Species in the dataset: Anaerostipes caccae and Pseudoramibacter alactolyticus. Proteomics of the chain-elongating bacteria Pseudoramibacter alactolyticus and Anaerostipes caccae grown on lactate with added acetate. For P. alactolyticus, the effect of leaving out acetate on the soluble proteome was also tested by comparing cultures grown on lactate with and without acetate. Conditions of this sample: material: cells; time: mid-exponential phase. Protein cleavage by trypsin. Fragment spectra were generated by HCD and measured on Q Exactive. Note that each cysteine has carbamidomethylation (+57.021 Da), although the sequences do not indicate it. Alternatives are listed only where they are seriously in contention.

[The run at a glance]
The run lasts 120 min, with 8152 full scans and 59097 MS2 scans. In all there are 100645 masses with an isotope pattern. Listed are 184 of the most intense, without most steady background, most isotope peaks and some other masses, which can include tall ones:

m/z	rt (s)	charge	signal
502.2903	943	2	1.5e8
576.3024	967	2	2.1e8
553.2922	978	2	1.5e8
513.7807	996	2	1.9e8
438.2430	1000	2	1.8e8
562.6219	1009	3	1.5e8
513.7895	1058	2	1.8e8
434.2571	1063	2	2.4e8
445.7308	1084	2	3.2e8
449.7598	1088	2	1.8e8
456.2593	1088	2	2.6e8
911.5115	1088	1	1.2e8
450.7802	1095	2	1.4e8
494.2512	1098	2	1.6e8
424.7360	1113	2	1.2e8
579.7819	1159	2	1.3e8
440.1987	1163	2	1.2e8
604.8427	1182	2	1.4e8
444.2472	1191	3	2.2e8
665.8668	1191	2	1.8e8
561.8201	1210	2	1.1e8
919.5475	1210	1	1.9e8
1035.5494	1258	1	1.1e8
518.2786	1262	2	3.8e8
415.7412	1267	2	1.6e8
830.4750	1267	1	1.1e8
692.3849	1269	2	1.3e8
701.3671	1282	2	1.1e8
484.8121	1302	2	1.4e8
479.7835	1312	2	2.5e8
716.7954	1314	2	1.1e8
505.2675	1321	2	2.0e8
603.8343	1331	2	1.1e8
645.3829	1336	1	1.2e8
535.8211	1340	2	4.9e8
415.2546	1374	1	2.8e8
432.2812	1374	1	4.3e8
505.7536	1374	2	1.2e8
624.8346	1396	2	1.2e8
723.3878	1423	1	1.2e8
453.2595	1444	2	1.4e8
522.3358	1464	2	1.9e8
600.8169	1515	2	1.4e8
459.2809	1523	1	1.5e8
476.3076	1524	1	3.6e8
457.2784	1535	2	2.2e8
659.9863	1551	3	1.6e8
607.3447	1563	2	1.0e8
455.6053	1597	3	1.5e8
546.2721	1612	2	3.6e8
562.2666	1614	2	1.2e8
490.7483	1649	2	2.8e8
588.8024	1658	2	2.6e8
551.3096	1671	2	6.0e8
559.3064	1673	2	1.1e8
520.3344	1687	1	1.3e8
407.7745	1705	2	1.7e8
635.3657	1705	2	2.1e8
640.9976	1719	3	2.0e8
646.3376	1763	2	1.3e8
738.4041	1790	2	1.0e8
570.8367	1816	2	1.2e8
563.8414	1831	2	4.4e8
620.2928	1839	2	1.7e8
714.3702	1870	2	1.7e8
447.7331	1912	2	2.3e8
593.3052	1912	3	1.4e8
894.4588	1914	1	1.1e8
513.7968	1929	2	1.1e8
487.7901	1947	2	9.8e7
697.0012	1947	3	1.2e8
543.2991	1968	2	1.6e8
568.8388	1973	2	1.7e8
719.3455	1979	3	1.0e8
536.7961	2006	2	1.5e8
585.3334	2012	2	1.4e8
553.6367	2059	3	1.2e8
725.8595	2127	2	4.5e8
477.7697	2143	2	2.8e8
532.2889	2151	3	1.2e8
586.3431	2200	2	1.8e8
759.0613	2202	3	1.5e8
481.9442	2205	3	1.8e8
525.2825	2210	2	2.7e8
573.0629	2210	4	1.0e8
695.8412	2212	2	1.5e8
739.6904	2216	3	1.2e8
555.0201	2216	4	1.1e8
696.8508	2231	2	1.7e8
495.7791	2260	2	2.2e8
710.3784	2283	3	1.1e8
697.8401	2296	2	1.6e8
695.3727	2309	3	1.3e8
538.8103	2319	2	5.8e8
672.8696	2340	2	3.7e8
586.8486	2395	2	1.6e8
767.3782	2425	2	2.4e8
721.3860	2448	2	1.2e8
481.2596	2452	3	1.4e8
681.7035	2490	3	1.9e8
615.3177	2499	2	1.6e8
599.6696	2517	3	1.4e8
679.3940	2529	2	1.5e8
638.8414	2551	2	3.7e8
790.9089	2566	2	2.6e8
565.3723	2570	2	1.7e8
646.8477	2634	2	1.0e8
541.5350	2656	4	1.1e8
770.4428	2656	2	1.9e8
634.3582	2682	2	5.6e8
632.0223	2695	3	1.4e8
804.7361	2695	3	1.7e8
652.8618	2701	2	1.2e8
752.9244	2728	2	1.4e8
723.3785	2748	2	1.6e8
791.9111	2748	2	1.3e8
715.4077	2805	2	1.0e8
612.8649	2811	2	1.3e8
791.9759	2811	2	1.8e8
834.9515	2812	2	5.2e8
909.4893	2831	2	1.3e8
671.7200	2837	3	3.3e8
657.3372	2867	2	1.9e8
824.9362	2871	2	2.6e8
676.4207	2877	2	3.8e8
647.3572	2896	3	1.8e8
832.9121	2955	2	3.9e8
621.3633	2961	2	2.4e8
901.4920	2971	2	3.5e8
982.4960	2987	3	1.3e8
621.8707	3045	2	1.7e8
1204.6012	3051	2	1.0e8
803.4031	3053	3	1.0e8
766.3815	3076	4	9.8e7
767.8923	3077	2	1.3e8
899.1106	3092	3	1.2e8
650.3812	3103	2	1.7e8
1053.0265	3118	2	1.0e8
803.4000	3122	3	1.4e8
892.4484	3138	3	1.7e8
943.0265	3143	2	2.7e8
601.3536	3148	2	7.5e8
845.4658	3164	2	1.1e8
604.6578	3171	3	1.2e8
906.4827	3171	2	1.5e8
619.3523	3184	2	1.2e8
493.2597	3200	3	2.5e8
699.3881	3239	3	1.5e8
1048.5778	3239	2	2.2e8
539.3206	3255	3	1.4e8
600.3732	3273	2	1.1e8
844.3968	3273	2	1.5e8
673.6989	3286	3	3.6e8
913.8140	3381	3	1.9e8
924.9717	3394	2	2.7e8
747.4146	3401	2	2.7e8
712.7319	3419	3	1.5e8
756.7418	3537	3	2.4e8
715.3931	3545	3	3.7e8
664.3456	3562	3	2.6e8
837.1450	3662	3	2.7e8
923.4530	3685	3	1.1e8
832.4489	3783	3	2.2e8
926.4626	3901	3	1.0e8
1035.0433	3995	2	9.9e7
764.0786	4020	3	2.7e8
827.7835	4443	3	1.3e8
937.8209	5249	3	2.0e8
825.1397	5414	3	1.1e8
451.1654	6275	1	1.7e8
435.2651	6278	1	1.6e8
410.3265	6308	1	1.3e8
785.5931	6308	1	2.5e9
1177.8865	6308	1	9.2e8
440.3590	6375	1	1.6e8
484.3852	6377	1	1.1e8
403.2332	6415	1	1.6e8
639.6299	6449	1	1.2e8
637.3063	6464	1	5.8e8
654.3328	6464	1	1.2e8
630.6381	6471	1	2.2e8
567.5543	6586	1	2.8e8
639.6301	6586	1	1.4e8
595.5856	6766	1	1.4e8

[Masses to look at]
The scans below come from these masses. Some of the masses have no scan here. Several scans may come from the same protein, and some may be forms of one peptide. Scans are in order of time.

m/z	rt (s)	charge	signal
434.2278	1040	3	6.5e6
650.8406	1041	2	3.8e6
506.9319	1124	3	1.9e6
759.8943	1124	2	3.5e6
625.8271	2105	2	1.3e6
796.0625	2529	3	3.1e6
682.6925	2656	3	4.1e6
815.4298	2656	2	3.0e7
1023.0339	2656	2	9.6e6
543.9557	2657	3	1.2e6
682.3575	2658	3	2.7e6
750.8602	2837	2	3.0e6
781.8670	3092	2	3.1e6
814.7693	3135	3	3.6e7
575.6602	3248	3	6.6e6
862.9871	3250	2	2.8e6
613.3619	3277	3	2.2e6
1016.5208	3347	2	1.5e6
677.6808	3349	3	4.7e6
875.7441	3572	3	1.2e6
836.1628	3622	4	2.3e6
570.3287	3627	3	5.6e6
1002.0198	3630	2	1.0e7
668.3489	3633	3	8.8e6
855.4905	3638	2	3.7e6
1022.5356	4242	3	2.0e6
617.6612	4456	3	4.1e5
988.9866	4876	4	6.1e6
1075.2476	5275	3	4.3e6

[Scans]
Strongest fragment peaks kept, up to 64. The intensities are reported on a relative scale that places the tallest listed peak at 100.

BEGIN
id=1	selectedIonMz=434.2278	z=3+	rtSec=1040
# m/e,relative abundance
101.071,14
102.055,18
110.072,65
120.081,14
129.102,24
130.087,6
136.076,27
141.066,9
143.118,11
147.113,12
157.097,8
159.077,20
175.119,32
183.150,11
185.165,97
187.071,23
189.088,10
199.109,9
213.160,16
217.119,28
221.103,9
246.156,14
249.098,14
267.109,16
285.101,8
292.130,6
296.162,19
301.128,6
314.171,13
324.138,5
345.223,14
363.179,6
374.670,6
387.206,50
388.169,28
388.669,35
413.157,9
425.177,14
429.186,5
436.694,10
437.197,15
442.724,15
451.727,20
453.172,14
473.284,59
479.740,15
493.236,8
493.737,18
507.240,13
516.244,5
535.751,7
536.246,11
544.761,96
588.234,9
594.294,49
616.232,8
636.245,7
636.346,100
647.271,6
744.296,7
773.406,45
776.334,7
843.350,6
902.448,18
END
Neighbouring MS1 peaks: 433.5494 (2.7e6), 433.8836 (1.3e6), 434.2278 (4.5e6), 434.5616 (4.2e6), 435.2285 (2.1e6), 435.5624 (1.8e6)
Identified fragments: 101.07 (immonium Q), 102.06 (immonium E), 110.07 (immonium H), 129.10 (internal-VG-CO), 136.08 (immonium Y), 157.10 (internal-VG), 159.08 (internal-GE-CO), 175.12 (y1+), 185.17 (a2+), 187.07 (internal-GE), 213.16 (b2+), 246.16 (y2+), 249.10 (internal-EH-H2O), 267.11 (internal-EH), 292.13 (internal-YQ), 301.13 (internal-HY), 345.22 (y3+), 387.21 (y6++), 429.19 (internal-HYQ), 442.72 (y7-H2O++), 451.73 (y7++), 453.17 (internal-GEEH), 473.28 (y4+), 507.24 (y8-H2O++), 516.24 (y8++), 535.75 (y9-H2O++), 536.25 (y9-NH3++), 544.76 (y9++), 594.29 (y10++), 636.35 (y5+), 773.41 (y6+), 902.45 (y7+)
Plausible peptides:
* IVGEEHYQVAR - secure
Source protein: ATP synthase subunit beta (atpD, B0MFM5, Anaerostipes caccae)

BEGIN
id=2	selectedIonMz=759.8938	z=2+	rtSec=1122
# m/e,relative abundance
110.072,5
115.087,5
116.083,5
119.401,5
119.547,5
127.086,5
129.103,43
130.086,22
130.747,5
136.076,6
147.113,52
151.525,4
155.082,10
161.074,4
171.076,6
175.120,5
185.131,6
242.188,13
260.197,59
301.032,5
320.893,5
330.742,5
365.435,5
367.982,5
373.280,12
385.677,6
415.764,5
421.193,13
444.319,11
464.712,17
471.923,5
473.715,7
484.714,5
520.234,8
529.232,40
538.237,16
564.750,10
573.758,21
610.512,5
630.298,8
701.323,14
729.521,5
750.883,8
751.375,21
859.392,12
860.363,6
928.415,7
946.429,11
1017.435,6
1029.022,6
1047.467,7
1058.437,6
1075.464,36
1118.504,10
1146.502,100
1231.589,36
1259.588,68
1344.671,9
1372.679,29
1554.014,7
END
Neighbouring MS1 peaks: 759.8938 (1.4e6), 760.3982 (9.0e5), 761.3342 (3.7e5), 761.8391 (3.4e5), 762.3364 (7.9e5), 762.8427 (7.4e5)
Identified fragments: 129.10 (y1-H2O+), 130.09 (y1-NH3+), 147.11 (y1+), 242.19 (y2-H2O+), 260.20 (y2+), 373.28 (y3+), 385.68 (b7-H2O++), 421.19 (b8-H2O++), 444.32 (y4+), 464.71 (b9-H2O++), 473.72 (b9++), 529.23 (b4+), 538.24 (b10++), 564.75 (b11-H2O++), 573.76 (b11++), 630.30 (b12++), 701.32 (b6+), 750.88 (precursor-H2O++), 751.38 (precursor-NH3++), 859.39 (b8+), 928.42 (b9-H2O+), 946.43 (b9+), 1047.47 (a10+), 1058.44 (b10-NH3+), 1075.46 (b10+), 1118.50 (a11+), 1146.50 (b11+), 1231.59 (a12+), 1259.59 (b12+), 1344.67 (a13+), 1372.68 (b13+)
Plausible peptides:
* NREETASASEAILK - secure
Source protein: Threonine synthase (thrC, B0MBY8, Anaerostipes caccae)

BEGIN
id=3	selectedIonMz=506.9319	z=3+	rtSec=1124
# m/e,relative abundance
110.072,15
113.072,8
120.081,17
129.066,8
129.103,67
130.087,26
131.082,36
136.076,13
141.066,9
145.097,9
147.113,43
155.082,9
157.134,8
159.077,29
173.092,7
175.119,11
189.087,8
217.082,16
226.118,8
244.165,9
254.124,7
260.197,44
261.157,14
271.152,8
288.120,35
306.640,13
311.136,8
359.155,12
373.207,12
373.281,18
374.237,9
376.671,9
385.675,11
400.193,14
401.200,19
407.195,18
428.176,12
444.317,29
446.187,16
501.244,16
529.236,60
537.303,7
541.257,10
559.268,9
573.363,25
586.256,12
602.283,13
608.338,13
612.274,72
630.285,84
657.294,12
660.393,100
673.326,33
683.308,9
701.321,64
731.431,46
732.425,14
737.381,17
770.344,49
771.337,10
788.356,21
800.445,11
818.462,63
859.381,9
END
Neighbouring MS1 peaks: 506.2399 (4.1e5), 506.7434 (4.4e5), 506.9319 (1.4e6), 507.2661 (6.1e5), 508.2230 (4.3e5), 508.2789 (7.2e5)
Same neutral mass as scan 2, in a different charge state and at about the same time. Shared peaks include that scan's b4+, b6+, y1+, y2+, y3+ and y4+.
Identified fragments: 129.10 (y1-H2O+), 130.09 (y1-NH3+), 131.08 (internal-AS-CO), 141.07 (internal-AS-H2O), 145.10 (internal-TA-CO), 147.11 (y1+), 155.08 (internal-TA-H2O), 159.08 (internal-AS), 173.09 (internal-TA), 189.09 (internal-SE-CO), 217.08 (internal-SE), 254.12 (b2-NH3+), 260.20 (y2+), 271.15 (b2+), 288.12 (internal-ASE), 306.64 (b5-H2O++), 359.16 (internal-ASEA), 373.28 (y3+), 385.68 (b7-H2O++), 400.19 (b3+), 401.20 (internal-SEAI), 444.32 (y4+), 501.24 (a4+), 529.24 (b4+), 573.36 (y5+), 612.27 (b5-H2O+), 630.29 (b5+), 660.39 (y6+), 673.33 (a6+), 683.31 (b6-H2O+), 701.32 (b6+), 731.43 (y7+), 770.34 (b7-H2O+), 788.36 (b7+), 800.45 (y8-H2O+), 818.46 (y8+)
Plausible peptides:
* NREETASASEAILK - secure
Source protein: Threonine synthase (thrC, B0MBY8, Anaerostipes caccae)

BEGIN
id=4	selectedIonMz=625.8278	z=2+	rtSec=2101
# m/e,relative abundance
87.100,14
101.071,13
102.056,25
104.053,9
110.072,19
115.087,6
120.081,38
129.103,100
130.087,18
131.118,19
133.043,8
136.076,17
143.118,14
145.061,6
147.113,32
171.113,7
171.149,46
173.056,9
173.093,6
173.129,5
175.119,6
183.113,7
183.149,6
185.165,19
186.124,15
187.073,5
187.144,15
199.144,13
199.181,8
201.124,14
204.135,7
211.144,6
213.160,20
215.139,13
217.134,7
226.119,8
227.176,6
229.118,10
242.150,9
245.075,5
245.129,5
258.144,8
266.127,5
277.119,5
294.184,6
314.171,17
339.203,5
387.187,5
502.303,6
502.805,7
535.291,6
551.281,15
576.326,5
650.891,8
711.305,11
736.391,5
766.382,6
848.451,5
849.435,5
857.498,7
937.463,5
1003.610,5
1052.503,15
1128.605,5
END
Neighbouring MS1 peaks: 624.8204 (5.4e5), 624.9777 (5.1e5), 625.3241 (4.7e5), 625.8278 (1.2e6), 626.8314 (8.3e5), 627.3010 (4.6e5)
Identified fragments: 101.07 (immonium Q), 129.10 (y1-H2O+), 130.09 (y1-NH3+), 133.04 (immonium C(cam)), 136.08 (immonium Y), 147.11 (y1+), 171.15 (a2+), 199.14 (b2+), 258.14 (y2-NH3+), 314.17 (b3+), 551.28 (y4+), 711.31 (y5+), 937.46 (y7+), 1052.50 (y8+)
Plausible peptides:
* VVDLLCP[Oxidation]YQK - favoured
Source protein: ATP synthase subunit beta (atpD, B0MFM5, Anaerostipes caccae), if the peptide is right

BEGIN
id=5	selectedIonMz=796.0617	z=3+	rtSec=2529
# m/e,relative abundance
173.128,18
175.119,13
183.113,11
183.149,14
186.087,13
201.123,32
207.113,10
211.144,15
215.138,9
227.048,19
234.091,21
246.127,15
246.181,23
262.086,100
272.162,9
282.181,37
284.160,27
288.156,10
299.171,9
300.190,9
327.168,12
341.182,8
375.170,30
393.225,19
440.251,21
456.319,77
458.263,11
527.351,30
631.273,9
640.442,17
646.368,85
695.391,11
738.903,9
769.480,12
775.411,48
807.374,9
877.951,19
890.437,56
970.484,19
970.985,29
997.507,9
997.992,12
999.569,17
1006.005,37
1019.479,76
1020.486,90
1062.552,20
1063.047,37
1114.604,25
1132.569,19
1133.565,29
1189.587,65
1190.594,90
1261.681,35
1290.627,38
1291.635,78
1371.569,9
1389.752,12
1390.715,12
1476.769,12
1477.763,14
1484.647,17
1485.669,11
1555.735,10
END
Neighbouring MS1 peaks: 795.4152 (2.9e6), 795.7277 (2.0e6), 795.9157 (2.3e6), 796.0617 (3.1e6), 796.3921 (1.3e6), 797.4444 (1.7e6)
Identified fragments: 234.09 (a2+), 246.18 (y2+), 262.09 (b2+), 282.18 (internal-IAP), 299.17 (internal-IAN), 375.17 (b3+), 456.32 (y4+), 527.35 (y5+), 640.44 (y6+), 695.39 (y12++), 738.90 (y13++), 769.48 (y7+), 877.95 (y15++), 970.48 (y17++), 970.99 (y17++ 13C), 997.51 (y18-NH3++), 999.57 (y9+), 1006.01 (y18++), 1062.55 (y19++), 1063.05 (y19++ 13C), 1114.60 (y10+), 1133.57 (y20-H2O++), 1261.68 (y11+), 1389.75 (y12+), 1476.77 (y13+), 1477.76 (y13+ 13C)
Plausible peptides:
* TCIANAYDSKFDTEEIAPIVK with an M+1 precursor - secure
Source protein: Threonine synthase (thrC, B0MBY8, Anaerostipes caccae)

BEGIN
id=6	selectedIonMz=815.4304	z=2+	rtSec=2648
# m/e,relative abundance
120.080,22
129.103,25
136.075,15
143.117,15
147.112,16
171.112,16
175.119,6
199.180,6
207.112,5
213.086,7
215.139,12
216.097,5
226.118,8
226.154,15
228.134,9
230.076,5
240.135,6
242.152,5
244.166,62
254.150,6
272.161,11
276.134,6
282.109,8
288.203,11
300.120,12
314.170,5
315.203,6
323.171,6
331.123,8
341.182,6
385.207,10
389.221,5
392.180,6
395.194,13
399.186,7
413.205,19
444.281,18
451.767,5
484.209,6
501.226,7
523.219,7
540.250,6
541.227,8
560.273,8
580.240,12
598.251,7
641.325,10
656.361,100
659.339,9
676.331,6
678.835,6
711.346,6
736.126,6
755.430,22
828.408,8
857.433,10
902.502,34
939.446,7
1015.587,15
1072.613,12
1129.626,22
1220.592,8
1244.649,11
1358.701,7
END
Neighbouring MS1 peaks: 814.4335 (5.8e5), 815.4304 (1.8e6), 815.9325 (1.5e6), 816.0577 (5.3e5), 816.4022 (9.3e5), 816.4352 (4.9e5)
Identified fragments: 120.08 (immonium F), 129.10 (y1-H2O+), 143.12 (a2+), 147.11 (y1+), 171.11 (b2+), 213.09 (internal-PD), 215.14 (internal-LT), 216.10 (internal-TN), 226.15 (y2-H2O+), 228.13 (internal-GGL), 230.08 (internal-ND), 244.17 (y2+), 254.15 (b3-H2O+), 272.16 (b3+), 282.11 (internal-PDS-H2O), 300.12 (internal-PDS), 331.12 (internal-TND), 399.19 (internal-VPDS), 413.21 (internal-PDSI), 444.28 (y4+), 484.21 (b5-NH3+), 501.23 (b5+), 540.25 (b6-H2O+), 541.23 (b6-NH3+), 598.25 (b7-NH3+), 656.36 (y6+), 755.43 (y7+), 902.50 (y8+), 1015.59 (y9+), 1072.61 (y10+), 1129.63 (y11+), 1244.65 (y12+), 1358.70 (y13+)
Plausible peptides:
* GLTNDGGLFVPDSIPK - secure
Source protein: Threonine synthase (thrC, B0MBY8, Anaerostipes caccae)

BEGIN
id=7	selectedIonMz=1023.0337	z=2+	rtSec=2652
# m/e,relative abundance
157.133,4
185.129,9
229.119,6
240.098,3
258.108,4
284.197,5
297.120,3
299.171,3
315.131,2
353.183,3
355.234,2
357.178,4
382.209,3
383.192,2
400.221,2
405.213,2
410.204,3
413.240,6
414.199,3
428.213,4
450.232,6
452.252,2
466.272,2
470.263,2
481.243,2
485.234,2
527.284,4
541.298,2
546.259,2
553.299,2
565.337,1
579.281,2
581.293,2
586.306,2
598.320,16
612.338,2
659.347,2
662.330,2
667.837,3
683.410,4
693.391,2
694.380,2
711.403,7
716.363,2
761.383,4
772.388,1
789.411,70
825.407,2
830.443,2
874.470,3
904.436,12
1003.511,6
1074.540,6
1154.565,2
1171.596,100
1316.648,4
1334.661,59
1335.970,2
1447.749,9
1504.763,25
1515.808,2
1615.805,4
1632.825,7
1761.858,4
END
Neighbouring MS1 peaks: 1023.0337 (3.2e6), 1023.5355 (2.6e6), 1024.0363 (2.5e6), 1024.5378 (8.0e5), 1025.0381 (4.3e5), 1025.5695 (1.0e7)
Identified fragments: 157.13 (a2+), 185.13 (b2+), 229.12 (internal-VE), 240.10 (internal-EQ-H2O), 258.11 (internal-EQ), 284.20 (b3+), 297.12 (internal-EQG-H2O), 299.17 (internal-QGI), 315.13 (internal-EQG), 357.18 (internal-VEQ), 383.19 (internal-PAVD), 413.24 (b4+), 414.20 (internal-VEQG), 428.21 (internal-EQGI), 450.23 (y4+), 470.26 (internal-IVEQ), 541.30 (b5+), 579.28 (y5+), 581.29 (b6-NH3+), 586.31 (y11++), 598.32 (b6+), 667.84 (y12++), 683.41 (a7+), 693.39 (b7-H2O+), 694.38 (b7-NH3+), 711.40 (b7+), 772.39 (y7-NH3+), 789.41 (y7+), 874.47 (b8+), 904.44 (y8+), 1003.51 (y9+), 1074.54 (y10+), 1154.57 (y11-NH3+), 1171.60 (y11+), 1316.65 (y12-H2O+), 1334.66 (y12+), 1447.75 (y13+), 1504.76 (y14+), 1615.81 (y15-NH3+), 1632.83 (y15+), 1761.86 (y16+)
Plausible peptides:
* AIVEQGIYPAVDPLESTSR - secure
Source protein: ATP synthase subunit beta (atpD, B0MFM5, Anaerostipes caccae)

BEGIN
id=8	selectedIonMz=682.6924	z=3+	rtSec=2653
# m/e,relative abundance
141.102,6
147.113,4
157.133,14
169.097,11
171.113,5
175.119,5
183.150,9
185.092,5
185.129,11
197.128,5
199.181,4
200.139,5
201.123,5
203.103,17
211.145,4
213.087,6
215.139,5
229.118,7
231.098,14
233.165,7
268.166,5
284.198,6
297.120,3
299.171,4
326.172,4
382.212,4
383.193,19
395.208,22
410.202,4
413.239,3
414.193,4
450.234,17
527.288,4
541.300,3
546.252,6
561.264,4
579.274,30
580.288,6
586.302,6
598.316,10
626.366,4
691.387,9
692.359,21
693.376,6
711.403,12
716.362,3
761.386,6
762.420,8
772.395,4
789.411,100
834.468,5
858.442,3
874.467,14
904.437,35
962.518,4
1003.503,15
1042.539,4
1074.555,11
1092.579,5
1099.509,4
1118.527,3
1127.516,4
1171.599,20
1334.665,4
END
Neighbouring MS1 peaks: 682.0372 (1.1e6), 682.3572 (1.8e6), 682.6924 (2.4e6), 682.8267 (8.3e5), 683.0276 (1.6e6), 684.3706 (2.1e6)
Identified fragments: 141.10 (internal-PA-CO), 157.13 (a2+), 169.10 (internal-PA), 171.11 (internal-GI), 175.12 (y1+), 183.15 (internal-PL-CO), 185.09 (internal-DP-CO), 185.13 (b2+), 201.12 (internal-VE-CO), 211.15 (internal-PL), 213.09 (internal-DP), 229.12 (internal-VE), 268.17 (internal-PAV), 284.20 (b3+), 299.17 (internal-QGI), 326.17 (internal-DPL), 383.19 (internal-PAVD), 395.21 (y7++), 413.24 (b4+), 450.23 (y4+), 541.30 (b5+), 561.26 (y5-H2O+), 579.27 (y5+), 586.30 (y11++), 598.32 (b6+), 692.36 (y6+), 711.40 (b7+), 789.41 (y7+), 874.47 (b8+), 904.44 (y8+), 1003.50 (y9+), 1074.56 (y10+), 1171.60 (y11+), 1334.67 (y12+)
Plausible peptides:
* AIVEQGIYPAVDPLESTSR with an M+1 precursor - secure
Source protein: ATP synthase subunit beta (atpD, B0MFM5, Anaerostipes caccae)

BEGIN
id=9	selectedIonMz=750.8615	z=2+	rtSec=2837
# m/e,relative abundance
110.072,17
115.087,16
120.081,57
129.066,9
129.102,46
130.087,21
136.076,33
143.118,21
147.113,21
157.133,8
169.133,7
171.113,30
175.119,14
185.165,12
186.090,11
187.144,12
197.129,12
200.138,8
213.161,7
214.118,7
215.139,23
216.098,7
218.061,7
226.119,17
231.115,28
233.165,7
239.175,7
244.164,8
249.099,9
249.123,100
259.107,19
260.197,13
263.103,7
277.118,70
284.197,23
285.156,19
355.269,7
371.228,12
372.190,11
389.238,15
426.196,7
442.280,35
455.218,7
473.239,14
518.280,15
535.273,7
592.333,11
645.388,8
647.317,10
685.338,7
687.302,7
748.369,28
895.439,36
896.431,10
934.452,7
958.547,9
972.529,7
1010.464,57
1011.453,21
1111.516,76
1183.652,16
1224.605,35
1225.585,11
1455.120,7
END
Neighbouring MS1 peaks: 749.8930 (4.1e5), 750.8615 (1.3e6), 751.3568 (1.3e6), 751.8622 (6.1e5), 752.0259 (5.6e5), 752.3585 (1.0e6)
Identified fragments: 120.08 (immonium F), 129.10 (y1-H2O+), 130.09 (y1-NH3+), 147.11 (y1+), 187.14 (internal-LT-CO), 197.13 (internal-LT-H2O), 215.14 (internal-LT), 249.12 (a2+), 259.11 (b2-H2O+), 260.20 (y2+), 263.10 (internal-DF), 277.12 (b2+), 371.23 (y3-H2O+), 372.19 (b3-H2O+), 389.24 (y3+), 473.24 (b4-H2O+), 518.28 (y4+), 647.32 (y5+), 748.37 (y6+), 895.44 (y7+), 1010.46 (y8+), 1111.52 (y9+), 1224.61 (y10+)
Plausible peptides:
* EFLTDFTEEELK - secure
Source protein: Threonine synthase (thrC, B0MBY8, Anaerostipes caccae)

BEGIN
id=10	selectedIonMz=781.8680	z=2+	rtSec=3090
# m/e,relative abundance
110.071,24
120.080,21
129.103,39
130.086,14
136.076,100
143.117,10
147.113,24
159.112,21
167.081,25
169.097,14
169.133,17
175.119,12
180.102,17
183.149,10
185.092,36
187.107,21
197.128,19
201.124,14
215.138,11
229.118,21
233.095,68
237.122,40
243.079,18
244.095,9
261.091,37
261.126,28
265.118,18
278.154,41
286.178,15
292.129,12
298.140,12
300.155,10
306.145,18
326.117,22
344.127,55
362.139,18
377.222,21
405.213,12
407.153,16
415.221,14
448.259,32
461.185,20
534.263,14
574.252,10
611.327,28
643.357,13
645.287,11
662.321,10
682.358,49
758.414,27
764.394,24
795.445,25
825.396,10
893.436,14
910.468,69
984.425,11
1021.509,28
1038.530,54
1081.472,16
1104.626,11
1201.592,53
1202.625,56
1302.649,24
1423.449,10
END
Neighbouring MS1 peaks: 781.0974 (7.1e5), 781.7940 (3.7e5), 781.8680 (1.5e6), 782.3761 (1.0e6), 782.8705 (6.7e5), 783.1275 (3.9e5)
Identified fragments: 129.10 (y1-H2O+), 130.09 (y1-NH3+), 136.08 (immonium Y), 147.11 (y1+), 201.12 (internal-DI-CO), 229.12 (internal-DI), 233.10 (a2+), 237.12 (internal-TY-CO), 243.08 (b2-H2O+), 261.09 (b2+), 261.13 (y2-NH3+), 265.12 (internal-TY), 278.15 (y2+), 292.13 (internal-YQ), 300.16 (internal-DIA), 306.15 (internal-AYA), 344.13 (b3-H2O+), 362.14 (b3+), 377.22 (y3+), 405.21 (internal-AYAV), 407.15 (internal-YQD), 448.26 (y4+), 611.33 (y5+), 682.36 (y6+), 795.45 (y7+), 893.44 (y8-NH3+), 910.47 (y8+), 1021.51 (y9-NH3+), 1038.53 (y9+), 1201.59 (y10+), 1302.65 (y11+)
Plausible peptides:
* EMTYQDIAYAVMK - secure
Source protein: Threonine synthase (thrC, B0MBY8, Anaerostipes caccae)

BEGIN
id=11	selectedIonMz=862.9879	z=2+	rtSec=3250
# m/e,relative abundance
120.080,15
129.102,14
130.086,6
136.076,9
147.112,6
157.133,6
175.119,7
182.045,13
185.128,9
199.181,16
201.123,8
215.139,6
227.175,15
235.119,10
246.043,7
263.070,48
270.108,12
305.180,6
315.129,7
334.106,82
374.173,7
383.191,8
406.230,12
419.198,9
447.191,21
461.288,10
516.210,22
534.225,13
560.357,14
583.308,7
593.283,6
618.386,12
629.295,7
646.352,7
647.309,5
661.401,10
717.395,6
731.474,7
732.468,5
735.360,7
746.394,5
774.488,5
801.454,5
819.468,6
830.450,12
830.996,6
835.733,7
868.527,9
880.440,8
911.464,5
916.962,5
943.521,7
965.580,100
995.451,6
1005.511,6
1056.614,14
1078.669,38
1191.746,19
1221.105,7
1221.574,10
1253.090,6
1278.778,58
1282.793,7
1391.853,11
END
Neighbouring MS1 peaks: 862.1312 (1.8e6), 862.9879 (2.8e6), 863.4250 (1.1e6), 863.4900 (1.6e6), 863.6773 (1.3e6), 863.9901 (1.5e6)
Identified fragments: 129.10 (y1-H2O+), 130.09 (y1-NH3+), 147.11 (y1+), 157.13 (internal-AL-CO), 185.13 (internal-AL), 199.18 (internal-IL-CO), 201.12 (y2-NH3+), 227.18 (internal-IL), 235.12 (internal-PH), 263.07 (b2+), 270.11 (b3-CH4SO+), 305.18 (y3+), 334.11 (b3+), 383.19 (b4-CH4SO+), 406.23 (y4+), 419.20 (a4+), 447.19 (b4+), 461.29 (internal-ILPH), 516.21 (b5-H2O+), 534.23 (b5+), 560.36 (internal-PHLLV), 583.31 (b6-CH4SO+), 618.39 (y6+), 629.30 (b6-H2O+), 647.31 (b6+), 661.40 (internal-PHLLVT), 731.47 (y7+), 868.53 (y8+), 965.58 (y9+), 1078.67 (y10+), 1191.75 (y11+), 1278.78 (y12+), 1391.85 (y13+)
Plausible peptides:
* DM[Oxidation]ALSILPHLLVTSAK - secure
Source protein: Threonine synthase (thrC, B0MBY8, Anaerostipes caccae)

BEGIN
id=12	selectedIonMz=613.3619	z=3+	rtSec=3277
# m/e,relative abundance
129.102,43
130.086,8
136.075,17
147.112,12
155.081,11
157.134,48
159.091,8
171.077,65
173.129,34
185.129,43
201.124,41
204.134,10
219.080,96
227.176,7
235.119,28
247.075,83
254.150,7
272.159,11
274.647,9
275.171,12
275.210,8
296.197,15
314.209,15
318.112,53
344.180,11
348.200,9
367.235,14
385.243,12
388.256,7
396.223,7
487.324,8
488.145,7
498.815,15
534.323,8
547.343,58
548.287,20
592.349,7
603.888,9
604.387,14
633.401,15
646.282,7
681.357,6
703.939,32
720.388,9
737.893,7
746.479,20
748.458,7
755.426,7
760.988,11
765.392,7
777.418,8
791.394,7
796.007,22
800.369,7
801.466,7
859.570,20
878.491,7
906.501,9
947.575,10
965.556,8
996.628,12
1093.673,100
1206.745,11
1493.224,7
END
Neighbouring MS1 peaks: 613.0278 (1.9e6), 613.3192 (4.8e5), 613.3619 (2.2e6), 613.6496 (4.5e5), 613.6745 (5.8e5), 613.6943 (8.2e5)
Identified fragments: 129.10 (y1-H2O+), 130.09 (y1-NH3+), 147.11 (y1+), 157.13 (internal-AL-CO), 173.13 (internal-LS-CO), 185.13 (internal-AL), 201.12 (internal-LS), 219.08 (a2+), 227.18 (internal-IL), 235.12 (internal-PH), 247.08 (b2+), 254.15 (internal-ALS-H2O), 272.16 (internal-ALS), 275.21 (y2+), 296.20 (internal-LSI-H2O), 314.21 (internal-LSI), 318.11 (b3+), 385.24 (internal-ALSI), 498.82 (y9++), 534.32 (y5+), 547.34 (y10++), 603.89 (y11++), 604.39 (y11++ 13C), 633.40 (y6+), 703.94 (y13++), 746.48 (y7+), 796.01 (y15++), 859.57 (y8+), 996.63 (y9+), 1093.67 (y10+), 1206.75 (y11+)
Plausible peptides:
* DMALSILPHLLVTSAKK with an M+1 precursor - secure
Source protein: Threonine synthase (thrC, B0MBY8, Anaerostipes caccae)

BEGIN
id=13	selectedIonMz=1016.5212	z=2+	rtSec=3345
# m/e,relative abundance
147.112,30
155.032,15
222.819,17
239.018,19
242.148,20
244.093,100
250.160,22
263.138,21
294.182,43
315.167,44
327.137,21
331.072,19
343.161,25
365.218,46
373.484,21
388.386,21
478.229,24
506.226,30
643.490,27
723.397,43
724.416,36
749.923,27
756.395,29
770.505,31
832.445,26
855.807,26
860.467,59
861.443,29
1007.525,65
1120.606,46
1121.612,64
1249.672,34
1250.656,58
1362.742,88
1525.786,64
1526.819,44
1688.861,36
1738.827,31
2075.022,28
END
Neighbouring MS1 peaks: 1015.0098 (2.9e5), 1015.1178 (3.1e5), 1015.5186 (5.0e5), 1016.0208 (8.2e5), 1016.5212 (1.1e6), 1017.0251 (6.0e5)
Identified fragments: 147.11 (y1+), 244.09 (b3+), 263.14 (internal-VY), 294.18 (y2+), 315.17 (a4+), 343.16 (b4+), 365.22 (y3+), 478.23 (a5+), 506.23 (b5+), 723.40 (y7+), 860.47 (y8+), 1007.53 (y9+), 1120.61 (y10+), 1121.61 (y10+ 13C), 1249.67 (y11+), 1362.74 (y12+), 1525.79 (y13+), 1688.86 (y14+)
Plausible peptides:
* AGDVYYLELFHGSTIAFK with an M+1 precursor - secure
Source protein: Threonine synthase (thrC, B0MBY8, Anaerostipes caccae)

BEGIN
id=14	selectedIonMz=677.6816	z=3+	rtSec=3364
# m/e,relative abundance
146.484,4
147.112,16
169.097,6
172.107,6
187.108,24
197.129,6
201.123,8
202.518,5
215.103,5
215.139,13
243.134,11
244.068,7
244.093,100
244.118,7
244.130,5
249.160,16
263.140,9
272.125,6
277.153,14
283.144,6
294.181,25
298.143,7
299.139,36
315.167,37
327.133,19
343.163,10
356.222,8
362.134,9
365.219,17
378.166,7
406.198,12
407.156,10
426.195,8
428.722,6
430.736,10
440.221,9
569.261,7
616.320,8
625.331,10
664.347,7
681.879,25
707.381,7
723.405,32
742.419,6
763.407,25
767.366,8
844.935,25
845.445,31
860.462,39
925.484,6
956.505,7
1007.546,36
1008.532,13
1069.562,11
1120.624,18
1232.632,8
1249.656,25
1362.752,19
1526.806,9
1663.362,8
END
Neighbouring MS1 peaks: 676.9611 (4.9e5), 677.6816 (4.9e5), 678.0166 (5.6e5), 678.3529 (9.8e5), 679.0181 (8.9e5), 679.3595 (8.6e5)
Identified fragments: 147.11 (y1+), 187.11 (internal-DV-CO), 197.13 (internal-TI-H2O), 215.10 (internal-DV), 215.14 (internal-TI), 243.13 (internal-LE), 244.09 (b3+), 263.14 (internal-VY), 272.13 (internal-GDV), 277.15 (y2-NH3+), 294.18 (y2+), 299.14 (internal-YY-CO), 315.17 (a4+), 327.13 (internal-YY), 343.16 (b4+), 365.22 (y3+), 378.17 (internal-DVY), 406.20 (internal-YLE), 430.74 (y8++), 440.22 (internal-YYL), 569.26 (internal-YYLE), 616.32 (y11-H2O++), 625.33 (y11++), 681.88 (y12++), 723.41 (y7+), 763.41 (y13++), 844.94 (y14++), 860.46 (y8+), 1007.55 (y9+), 1120.62 (y10+), 1232.63 (y11-NH3+), 1249.66 (y11+), 1362.75 (y12+)
Plausible peptides:
* AGDVYYLELFHGSTIAFK - secure
Source protein: Threonine synthase (thrC, B0MBY8, Anaerostipes caccae)

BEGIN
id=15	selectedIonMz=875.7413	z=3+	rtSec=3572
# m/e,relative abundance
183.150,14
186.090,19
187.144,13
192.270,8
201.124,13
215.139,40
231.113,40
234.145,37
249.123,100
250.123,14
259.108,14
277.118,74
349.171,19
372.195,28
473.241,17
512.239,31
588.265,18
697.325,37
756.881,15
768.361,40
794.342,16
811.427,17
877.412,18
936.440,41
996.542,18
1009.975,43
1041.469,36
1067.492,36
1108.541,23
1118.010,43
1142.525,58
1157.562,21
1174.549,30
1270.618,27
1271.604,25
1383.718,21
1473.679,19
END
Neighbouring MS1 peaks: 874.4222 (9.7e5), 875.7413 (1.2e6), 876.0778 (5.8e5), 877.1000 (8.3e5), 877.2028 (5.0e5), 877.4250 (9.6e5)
Identified fragments: 186.09 (internal-AN), 187.14 (internal-LT-CO), 215.14 (internal-LT), 234.15 (y2+), 249.12 (a2+), 259.11 (b2-H2O+), 277.12 (b2+), 349.17 (y3+), 372.20 (b3-H2O+), 473.24 (b4-H2O+), 512.24 (y4+), 588.27 (b5-H2O+), 697.33 (y6+), 756.88 (y13++), 768.36 (y7+), 877.41 (y15-NH3++), 936.44 (y16++), 1009.98 (y17++), 1041.47 (y9+), 1067.49 (y18++), 1118.01 (y19++), 1142.53 (y10+), 1174.55 (y20++), 1270.62 (y11+), 1383.72 (y12+)
Plausible peptides:
* EFLTDFTEEELKTCIANAYDSK with an M+1 precursor - secure
Source protein: Threonine synthase (thrC, B0MBY8, Anaerostipes caccae)

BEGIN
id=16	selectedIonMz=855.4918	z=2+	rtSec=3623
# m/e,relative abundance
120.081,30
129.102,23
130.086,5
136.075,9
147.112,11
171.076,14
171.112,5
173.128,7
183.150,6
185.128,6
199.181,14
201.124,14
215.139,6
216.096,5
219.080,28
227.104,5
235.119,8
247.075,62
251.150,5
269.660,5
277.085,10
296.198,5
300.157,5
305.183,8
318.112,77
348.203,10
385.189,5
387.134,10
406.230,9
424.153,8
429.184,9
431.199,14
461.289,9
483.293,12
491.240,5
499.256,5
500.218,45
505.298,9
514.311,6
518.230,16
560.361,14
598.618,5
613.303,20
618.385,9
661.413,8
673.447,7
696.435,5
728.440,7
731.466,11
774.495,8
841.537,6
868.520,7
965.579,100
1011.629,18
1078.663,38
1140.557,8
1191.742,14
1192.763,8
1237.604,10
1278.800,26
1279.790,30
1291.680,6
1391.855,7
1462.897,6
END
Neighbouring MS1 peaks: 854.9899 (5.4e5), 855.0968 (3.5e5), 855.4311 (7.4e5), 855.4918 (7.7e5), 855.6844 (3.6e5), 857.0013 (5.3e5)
Identified fragments: 129.10 (y1-H2O+), 130.09 (y1-NH3+), 147.11 (y1+), 185.13 (internal-AL), 201.12 (y2-NH3+), 219.08 (a2+), 235.12 (internal-PH), 247.08 (b2+), 251.15 (internal-HL), 305.18 (y3+), 318.11 (b3+), 348.20 (internal-LPH), 406.23 (y4+), 431.20 (b4+), 461.29 (internal-ILPH), 483.29 (y9++), 500.22 (b5-H2O+), 505.30 (y5+), 518.23 (b5+), 613.30 (b6-H2O+), 618.39 (y6+), 696.44 (y13++), 731.47 (y7+), 868.52 (y8+), 965.58 (y9+), 1078.66 (y10+), 1191.74 (y11+), 1391.86 (y13+), 1462.90 (y14+)
Plausible peptides:
* DMALSILPHLLVTSAK with an M+1 precursor - secure
Source protein: Threonine synthase (thrC, B0MBY8, Anaerostipes caccae)

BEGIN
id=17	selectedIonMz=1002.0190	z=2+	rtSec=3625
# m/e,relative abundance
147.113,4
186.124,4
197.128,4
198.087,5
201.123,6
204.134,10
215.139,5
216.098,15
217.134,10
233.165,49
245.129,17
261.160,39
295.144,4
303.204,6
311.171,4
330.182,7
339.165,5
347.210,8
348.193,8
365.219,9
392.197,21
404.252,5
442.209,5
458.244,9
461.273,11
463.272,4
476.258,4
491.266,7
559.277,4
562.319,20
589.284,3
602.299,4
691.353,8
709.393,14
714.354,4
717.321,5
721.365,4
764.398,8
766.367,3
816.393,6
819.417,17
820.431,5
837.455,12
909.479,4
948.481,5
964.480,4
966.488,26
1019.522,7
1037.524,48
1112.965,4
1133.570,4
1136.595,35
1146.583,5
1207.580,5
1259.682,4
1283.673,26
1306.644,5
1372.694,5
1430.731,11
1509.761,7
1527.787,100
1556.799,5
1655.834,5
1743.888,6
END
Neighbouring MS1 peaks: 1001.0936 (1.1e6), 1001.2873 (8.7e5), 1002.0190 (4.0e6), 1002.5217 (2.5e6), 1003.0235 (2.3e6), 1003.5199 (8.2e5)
Identified fragments: 147.11 (y1+), 186.12 (y2-H2O+), 198.09 (internal-SQ-H2O), 201.12 (internal-LS), 204.13 (y2+), 216.10 (internal-SQ), 217.13 (internal-PF-CO), 233.17 (a2+), 245.13 (internal-PF), 261.16 (b2+), 295.14 (internal-FF), 303.20 (y3+), 330.18 (b3-H2O+), 348.19 (b3+), 392.20 (internal-PFF), 404.25 (y4+), 458.24 (b4-H2O+), 461.27 (y5+), 476.26 (b4+), 491.27 (internal-PFFV), 562.32 (y6+), 709.39 (y7+), 764.40 (y14++), 819.42 (y15-H2O++), 820.43 (y8-NH3+), 837.46 (y8+), 966.49 (y9+), 1019.52 (b9-H2O+), 1037.52 (y10+), 1136.60 (y11+), 1283.67 (y12+), 1430.73 (y13+), 1509.76 (y14-H2O+), 1527.79 (y14+), 1655.83 (y15+)
Plausible peptides:
* FLSQPFFVAEQFTGTVGK - secure
Source protein: ATP synthase subunit beta (atpD, B0MFM5, Anaerostipes caccae)

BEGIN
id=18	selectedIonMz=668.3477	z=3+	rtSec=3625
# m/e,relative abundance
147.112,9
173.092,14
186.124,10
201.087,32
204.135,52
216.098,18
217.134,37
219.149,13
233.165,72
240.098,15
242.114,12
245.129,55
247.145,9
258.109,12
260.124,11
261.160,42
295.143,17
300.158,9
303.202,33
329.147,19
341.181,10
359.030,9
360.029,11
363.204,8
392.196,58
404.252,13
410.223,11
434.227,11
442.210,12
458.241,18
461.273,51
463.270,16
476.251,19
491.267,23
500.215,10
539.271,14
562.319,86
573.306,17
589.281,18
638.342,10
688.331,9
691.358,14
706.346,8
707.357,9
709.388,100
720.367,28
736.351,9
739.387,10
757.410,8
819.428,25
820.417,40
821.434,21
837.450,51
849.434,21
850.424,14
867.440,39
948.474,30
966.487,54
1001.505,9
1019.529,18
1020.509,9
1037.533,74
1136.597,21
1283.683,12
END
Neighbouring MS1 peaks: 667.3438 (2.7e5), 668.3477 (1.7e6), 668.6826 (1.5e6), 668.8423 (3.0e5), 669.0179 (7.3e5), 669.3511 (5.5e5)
The same neutral mass as scan 17, in a different charge state and at about the same time. Shared peaks include that scan's y3+, y4+, y5+, y6+, y7+, y8+, y9+ and y11+.
Identified fragments: 147.11 (y1+), 173.09 (internal-AE-CO), 186.12 (y2-H2O+), 201.09 (internal-AE), 204.14 (y2+), 216.10 (internal-SQ), 217.13 (internal-PF-CO), 219.15 (internal-FV-CO), 233.17 (a2+), 240.10 (internal-EQ-H2O), 242.11 (internal-TGT-H2O), 245.13 (internal-PF), 247.15 (internal-FV), 258.11 (internal-EQ), 260.12 (internal-TGT), 261.16 (b2+), 295.14 (internal-FF), 300.16 (internal-VAE), 303.20 (y3+), 329.15 (internal-AEQ), 392.20 (internal-PFF), 404.25 (y4+), 410.22 (y8-H2O++), 458.24 (b4-H2O+), 461.27 (y5+), 476.25 (b4+), 491.27 (internal-PFFV), 562.32 (y6+), 573.31 (b5+), 707.36 (y13-NH3++), 709.39 (y7+), 720.37 (b6+), 819.43 (y8-H2O+), 820.42 (y8-NH3+), 837.45 (y8+), 849.43 (b7-H2O+), 850.42 (b7-NH3+), 867.44 (b7+), 948.47 (y9-H2O+), 966.49 (y9+), 1019.53 (b9-H2O+), 1020.51 (b9-NH3+), 1037.53 (b9+), 1136.60 (y11+)
Plausible peptides:
* FLSQPFFVAEQFTGTVGK - secure
Source protein: ATP synthase subunit beta (atpD, B0MFM5, Anaerostipes caccae)

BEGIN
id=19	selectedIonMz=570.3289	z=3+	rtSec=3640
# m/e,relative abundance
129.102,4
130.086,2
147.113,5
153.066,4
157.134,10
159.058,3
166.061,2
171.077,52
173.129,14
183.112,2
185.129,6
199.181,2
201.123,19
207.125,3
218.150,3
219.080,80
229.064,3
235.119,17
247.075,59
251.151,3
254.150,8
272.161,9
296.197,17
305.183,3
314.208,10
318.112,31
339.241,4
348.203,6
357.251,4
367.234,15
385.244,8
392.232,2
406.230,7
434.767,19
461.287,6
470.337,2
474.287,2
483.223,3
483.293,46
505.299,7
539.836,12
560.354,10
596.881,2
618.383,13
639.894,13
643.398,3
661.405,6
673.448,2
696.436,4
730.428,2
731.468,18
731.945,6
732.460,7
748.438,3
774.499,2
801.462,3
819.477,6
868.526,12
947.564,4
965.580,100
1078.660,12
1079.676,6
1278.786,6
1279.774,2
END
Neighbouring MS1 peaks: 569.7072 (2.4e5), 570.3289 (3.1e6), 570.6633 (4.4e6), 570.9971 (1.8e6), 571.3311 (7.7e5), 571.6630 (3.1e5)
Relative to scan 11, this peptide measures about 16.00 Da lighter. The peaks in common include that scan's y3+, y4+, y6+, y7+, y8+, y9+, y10+ and y12+. Moved by the same mass: scan 11's b2+ to 247.08, b3+ to 318.11.
Identified fragments: 129.10 (y1-H2O+), 130.09 (y1-NH3+), 147.11 (y1+), 157.13 (internal-AL-CO), 185.13 (internal-AL), 201.12 (y2-NH3+), 207.13 (internal-PH-CO), 218.15 (y2+), 219.08 (a2+), 229.06 (b2-H2O+), 235.12 (internal-PH), 247.08 (b2+), 251.15 (internal-HL), 254.15 (internal-ALS-H2O), 272.16 (internal-ALS), 296.20 (internal-LSI-H2O), 305.18 (y3+), 314.21 (internal-LSI), 318.11 (b3+), 348.20 (internal-LPH), 385.24 (internal-ALSI), 406.23 (y4+), 434.77 (y8++), 461.29 (internal-ILPH), 474.29 (y9-H2O++), 483.29 (y9++), 505.30 (y5+), 539.84 (y10++), 560.35 (internal-PHLLV), 618.38 (y6+), 639.89 (y12++), 661.41 (internal-PHLLVT), 696.44 (y13++), 731.47 (y7+), 868.53 (y8+), 947.56 (y9-H2O+), 965.58 (y9+), 1078.66 (y10+), 1278.79 (y12+)
Plausible peptides:
* DMALSILPHLLVTSAK - secure
Source protein: Threonine synthase (thrC, B0MBY8, Anaerostipes caccae)

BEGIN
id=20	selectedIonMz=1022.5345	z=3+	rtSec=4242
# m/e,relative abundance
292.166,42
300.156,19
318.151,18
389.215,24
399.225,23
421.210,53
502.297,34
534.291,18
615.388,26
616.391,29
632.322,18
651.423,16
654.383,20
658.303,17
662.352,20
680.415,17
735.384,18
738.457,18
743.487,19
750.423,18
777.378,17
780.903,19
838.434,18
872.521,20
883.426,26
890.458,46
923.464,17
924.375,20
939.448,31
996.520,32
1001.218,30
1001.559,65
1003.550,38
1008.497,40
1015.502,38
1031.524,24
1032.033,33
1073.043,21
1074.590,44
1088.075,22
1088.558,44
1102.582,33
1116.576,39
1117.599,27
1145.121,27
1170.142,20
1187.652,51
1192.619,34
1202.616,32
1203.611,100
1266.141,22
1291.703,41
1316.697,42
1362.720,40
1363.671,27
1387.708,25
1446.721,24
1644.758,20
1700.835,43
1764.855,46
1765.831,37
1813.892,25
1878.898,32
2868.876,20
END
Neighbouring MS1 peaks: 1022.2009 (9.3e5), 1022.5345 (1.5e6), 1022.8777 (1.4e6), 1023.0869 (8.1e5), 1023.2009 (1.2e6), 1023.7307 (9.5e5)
Identified fragments: 292.17 (b2+), 318.15 (internal-LGM[Oxidation]), 389.22 (y3+), 421.21 (b3+), 502.30 (y4+), 534.29 (b4+), 615.39 (y5+), 616.39 (y5+ 13C), 662.35 (b5+), 743.49 (y6+), 777.38 (b6+), 780.90 (y13++), 872.52 (y7+), 890.46 (b7+), 939.45 (y16++), 1001.56 (y8+), 1003.55 (b8+), 1031.52 (y18++), 1032.03 (y18++ 13C), 1074.59 (b9+), 1088.08 (y19++), 1116.58 (y9+), 1187.65 (b10+), 1203.61 (y10+), 1266.14 (y22++), 1316.70 (y11+), 1700.84 (y15-CH4SO+), 1764.86 (y15+)
Plausible peptides:
* YKELQDIIAILGM[Oxidation]DELSDEEKLIVDR with an M+1 precursor - secure
Source protein: ATP synthase subunit beta (atpD, B0MFM5, Anaerostipes caccae)

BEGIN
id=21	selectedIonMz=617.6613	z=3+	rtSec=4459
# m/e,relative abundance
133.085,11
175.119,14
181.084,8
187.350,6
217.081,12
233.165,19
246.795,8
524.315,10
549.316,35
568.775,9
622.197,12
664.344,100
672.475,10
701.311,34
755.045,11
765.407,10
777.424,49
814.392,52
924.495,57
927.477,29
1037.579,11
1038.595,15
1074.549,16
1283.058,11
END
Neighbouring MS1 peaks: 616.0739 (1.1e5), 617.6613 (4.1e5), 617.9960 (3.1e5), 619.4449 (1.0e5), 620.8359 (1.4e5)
Identified fragments: 175.12 (y1+), 217.08 (a2+), 549.32 (y4+), 664.34 (y5+), 701.31 (b7+), 777.42 (y6+), 814.39 (b8+), 924.50 (y7+), 927.48 (b9+), 1037.58 (y8+), 1074.55 (b10+)
Plausible peptides:
* DEGGKDVLLFIDNIFR - secure
Source protein: ATP synthase subunit beta (atpD, B0MFM5, Anaerostipes caccae)

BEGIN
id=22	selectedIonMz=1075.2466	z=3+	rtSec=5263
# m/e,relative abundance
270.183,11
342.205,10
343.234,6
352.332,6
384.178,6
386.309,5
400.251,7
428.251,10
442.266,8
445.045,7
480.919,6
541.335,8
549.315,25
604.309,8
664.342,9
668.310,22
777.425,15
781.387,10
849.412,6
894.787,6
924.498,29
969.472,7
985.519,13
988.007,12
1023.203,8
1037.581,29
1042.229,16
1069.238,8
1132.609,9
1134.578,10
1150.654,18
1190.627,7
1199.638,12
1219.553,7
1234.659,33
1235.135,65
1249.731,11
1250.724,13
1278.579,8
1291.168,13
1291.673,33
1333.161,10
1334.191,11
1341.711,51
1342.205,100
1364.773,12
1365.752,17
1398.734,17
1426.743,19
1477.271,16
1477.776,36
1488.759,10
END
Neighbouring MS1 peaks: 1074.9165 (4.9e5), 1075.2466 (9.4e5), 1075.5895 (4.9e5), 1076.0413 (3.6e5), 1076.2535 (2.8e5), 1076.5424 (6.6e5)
Identified fragments: 270.18 (b3+), 428.25 (b5+), 541.34 (b6+), 549.32 (y4+), 664.34 (y5+), 777.43 (y6+), 924.50 (y7+), 1037.58 (y8+), 1069.24 (precursor-NH3+++), 1134.58 (y19++), 1150.65 (y9+), 1199.64 (b12-NH3+), 1249.73 (y10+), 1250.72 (y10+ 13C), 1291.17 (y22++), 1291.67 (y22++ 13C), 1333.16 (y23-NH3++), 1341.71 (y23++), 1342.21 (y23++ 13C), 1364.77 (y11+), 1426.74 (y25++), 1477.27 (y26++), 1477.78 (y26++ 13C)
Plausible peptides:
* VGLTGLTIAENFRDEGGKDVLLFIDNIFR with an M+1 precursor - favoured
* VGLTGLTIAEN[Deamidated]FRDEGGKDVLLFIDNIFR - outside chance
Source protein: ATP synthase subunit beta (atpD, B0MFM5, Anaerostipes caccae)

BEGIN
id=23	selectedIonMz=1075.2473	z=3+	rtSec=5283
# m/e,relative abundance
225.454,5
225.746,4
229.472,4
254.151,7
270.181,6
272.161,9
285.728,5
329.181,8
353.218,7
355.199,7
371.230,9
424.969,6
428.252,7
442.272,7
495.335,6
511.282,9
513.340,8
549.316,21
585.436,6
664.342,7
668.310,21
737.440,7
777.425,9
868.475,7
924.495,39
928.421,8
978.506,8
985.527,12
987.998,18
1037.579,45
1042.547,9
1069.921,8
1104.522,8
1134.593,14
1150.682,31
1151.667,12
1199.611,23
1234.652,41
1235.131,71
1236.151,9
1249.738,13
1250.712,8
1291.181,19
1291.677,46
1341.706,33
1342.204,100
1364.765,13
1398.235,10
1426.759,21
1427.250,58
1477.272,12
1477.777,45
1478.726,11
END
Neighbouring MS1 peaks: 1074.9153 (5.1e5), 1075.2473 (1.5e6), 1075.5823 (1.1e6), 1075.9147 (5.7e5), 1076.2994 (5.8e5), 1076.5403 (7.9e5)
Identified fragments: 254.15 (internal-GLT-H2O), 270.18 (b3+), 272.16 (internal-GLT), 329.18 (internal-GLTG), 353.22 (b4-H2O+), 371.23 (b4+), 428.25 (b5+), 549.32 (y4+), 664.34 (y5+), 777.43 (y6+), 868.48 (y15++), 924.50 (y7+), 978.51 (b19-H2O++), 1037.58 (y8+), 1134.59 (y19++), 1150.68 (y9+), 1234.65 (y21++), 1249.74 (y10+), 1291.18 (y22++), 1291.68 (y22++ 13C), 1341.71 (y23++), 1342.20 (y23++ 13C), 1364.77 (y11+), 1398.24 (y24++), 1426.76 (y25++), 1427.25 (y25++ 13C), 1477.27 (y26++), 1477.78 (y26++ 13C)
Plausible peptides:
* VGLTGLTIAENFRDEGGKDVLLFIDNIFR with an M+1 precursor - probable
* VGLTGLTIAEN[Deamidated]FRDEGGKDVLLFIDNIFR - outside chance
Source protein: ATP synthase subunit beta (atpD, B0MFM5, Anaerostipes caccae)

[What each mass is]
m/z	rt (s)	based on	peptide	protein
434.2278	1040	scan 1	IVGEEHYQVAR	atpD
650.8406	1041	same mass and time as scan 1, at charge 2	IVGEEHYQVAR	atpD
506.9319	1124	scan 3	NREETASASEAILK	thrC
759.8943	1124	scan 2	NREETASASEAILK	thrC
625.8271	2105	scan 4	VVDLLCP[Oxidation]YQK (uncertain)	atpD, if the peptide is right
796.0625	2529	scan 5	TCIANAYDSKFDTEEIAPIVK with an M+1 precursor	thrC
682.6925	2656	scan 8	AIVEQGIYPAVDPLESTSR with an M+1 precursor	atpD
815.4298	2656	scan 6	GLTNDGGLFVPDSIPK	thrC
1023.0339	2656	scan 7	AIVEQGIYPAVDPLESTSR	atpD
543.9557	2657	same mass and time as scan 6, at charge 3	GLTNDGGLFVPDSIPK	thrC
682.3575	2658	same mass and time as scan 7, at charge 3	AIVEQGIYPAVDPLESTSR	atpD
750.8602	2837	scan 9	EFLTDFTEEELK	thrC
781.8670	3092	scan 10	EMTYQDIAYAVMK	thrC
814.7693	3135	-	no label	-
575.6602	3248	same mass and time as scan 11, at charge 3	DM[Oxidation]ALSILPHLLVTSAK	thrC
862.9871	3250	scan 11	DM[Oxidation]ALSILPHLLVTSAK	thrC
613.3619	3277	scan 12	DMALSILPHLLVTSAKK with an M+1 precursor	thrC
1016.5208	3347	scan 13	AGDVYYLELFHGSTIAFK with an M+1 precursor	thrC
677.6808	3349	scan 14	AGDVYYLELFHGSTIAFK	thrC
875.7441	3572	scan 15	EFLTDFTEEELKTCIANAYDSK with an M+1 precursor	thrC
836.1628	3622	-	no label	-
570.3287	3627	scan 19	DMALSILPHLLVTSAK	thrC
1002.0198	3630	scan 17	FLSQPFFVAEQFTGTVGK	atpD
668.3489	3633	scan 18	FLSQPFFVAEQFTGTVGK	atpD
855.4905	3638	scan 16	DMALSILPHLLVTSAK with an M+1 precursor	thrC
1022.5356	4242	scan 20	YKELQDIIAILGM[Oxidation]DELSDEEKLIVDR with an M+1 precursor	atpD
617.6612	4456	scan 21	DEGGKDVLLFIDNIFR	atpD
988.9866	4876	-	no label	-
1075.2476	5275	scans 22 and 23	VGLTGLTIAENFRDEGGKDVLLFIDNIFR with an M+1 precursor	atpD

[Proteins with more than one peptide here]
- Scans 1, 7, 8, 17, 18, 20, 21, 22 and 23: 6 peptides of ATP synthase subunit beta (atpD, B0MFM5, Anaerostipes caccae). These scans cover residues 224-252, 330-348, 354-364, 373-398 and 405-422 of its 465 residues. Scan 4 may belong here too.
- Scans 2, 3, 5, 6, 9, 10, 11, 12, 13, 14, 15, 16 and 19: 9 peptides of Threonine synthase (thrC, B0MBY8, Anaerostipes caccae). These scans cover residues 10-39 and 49-129 of its 495 residues.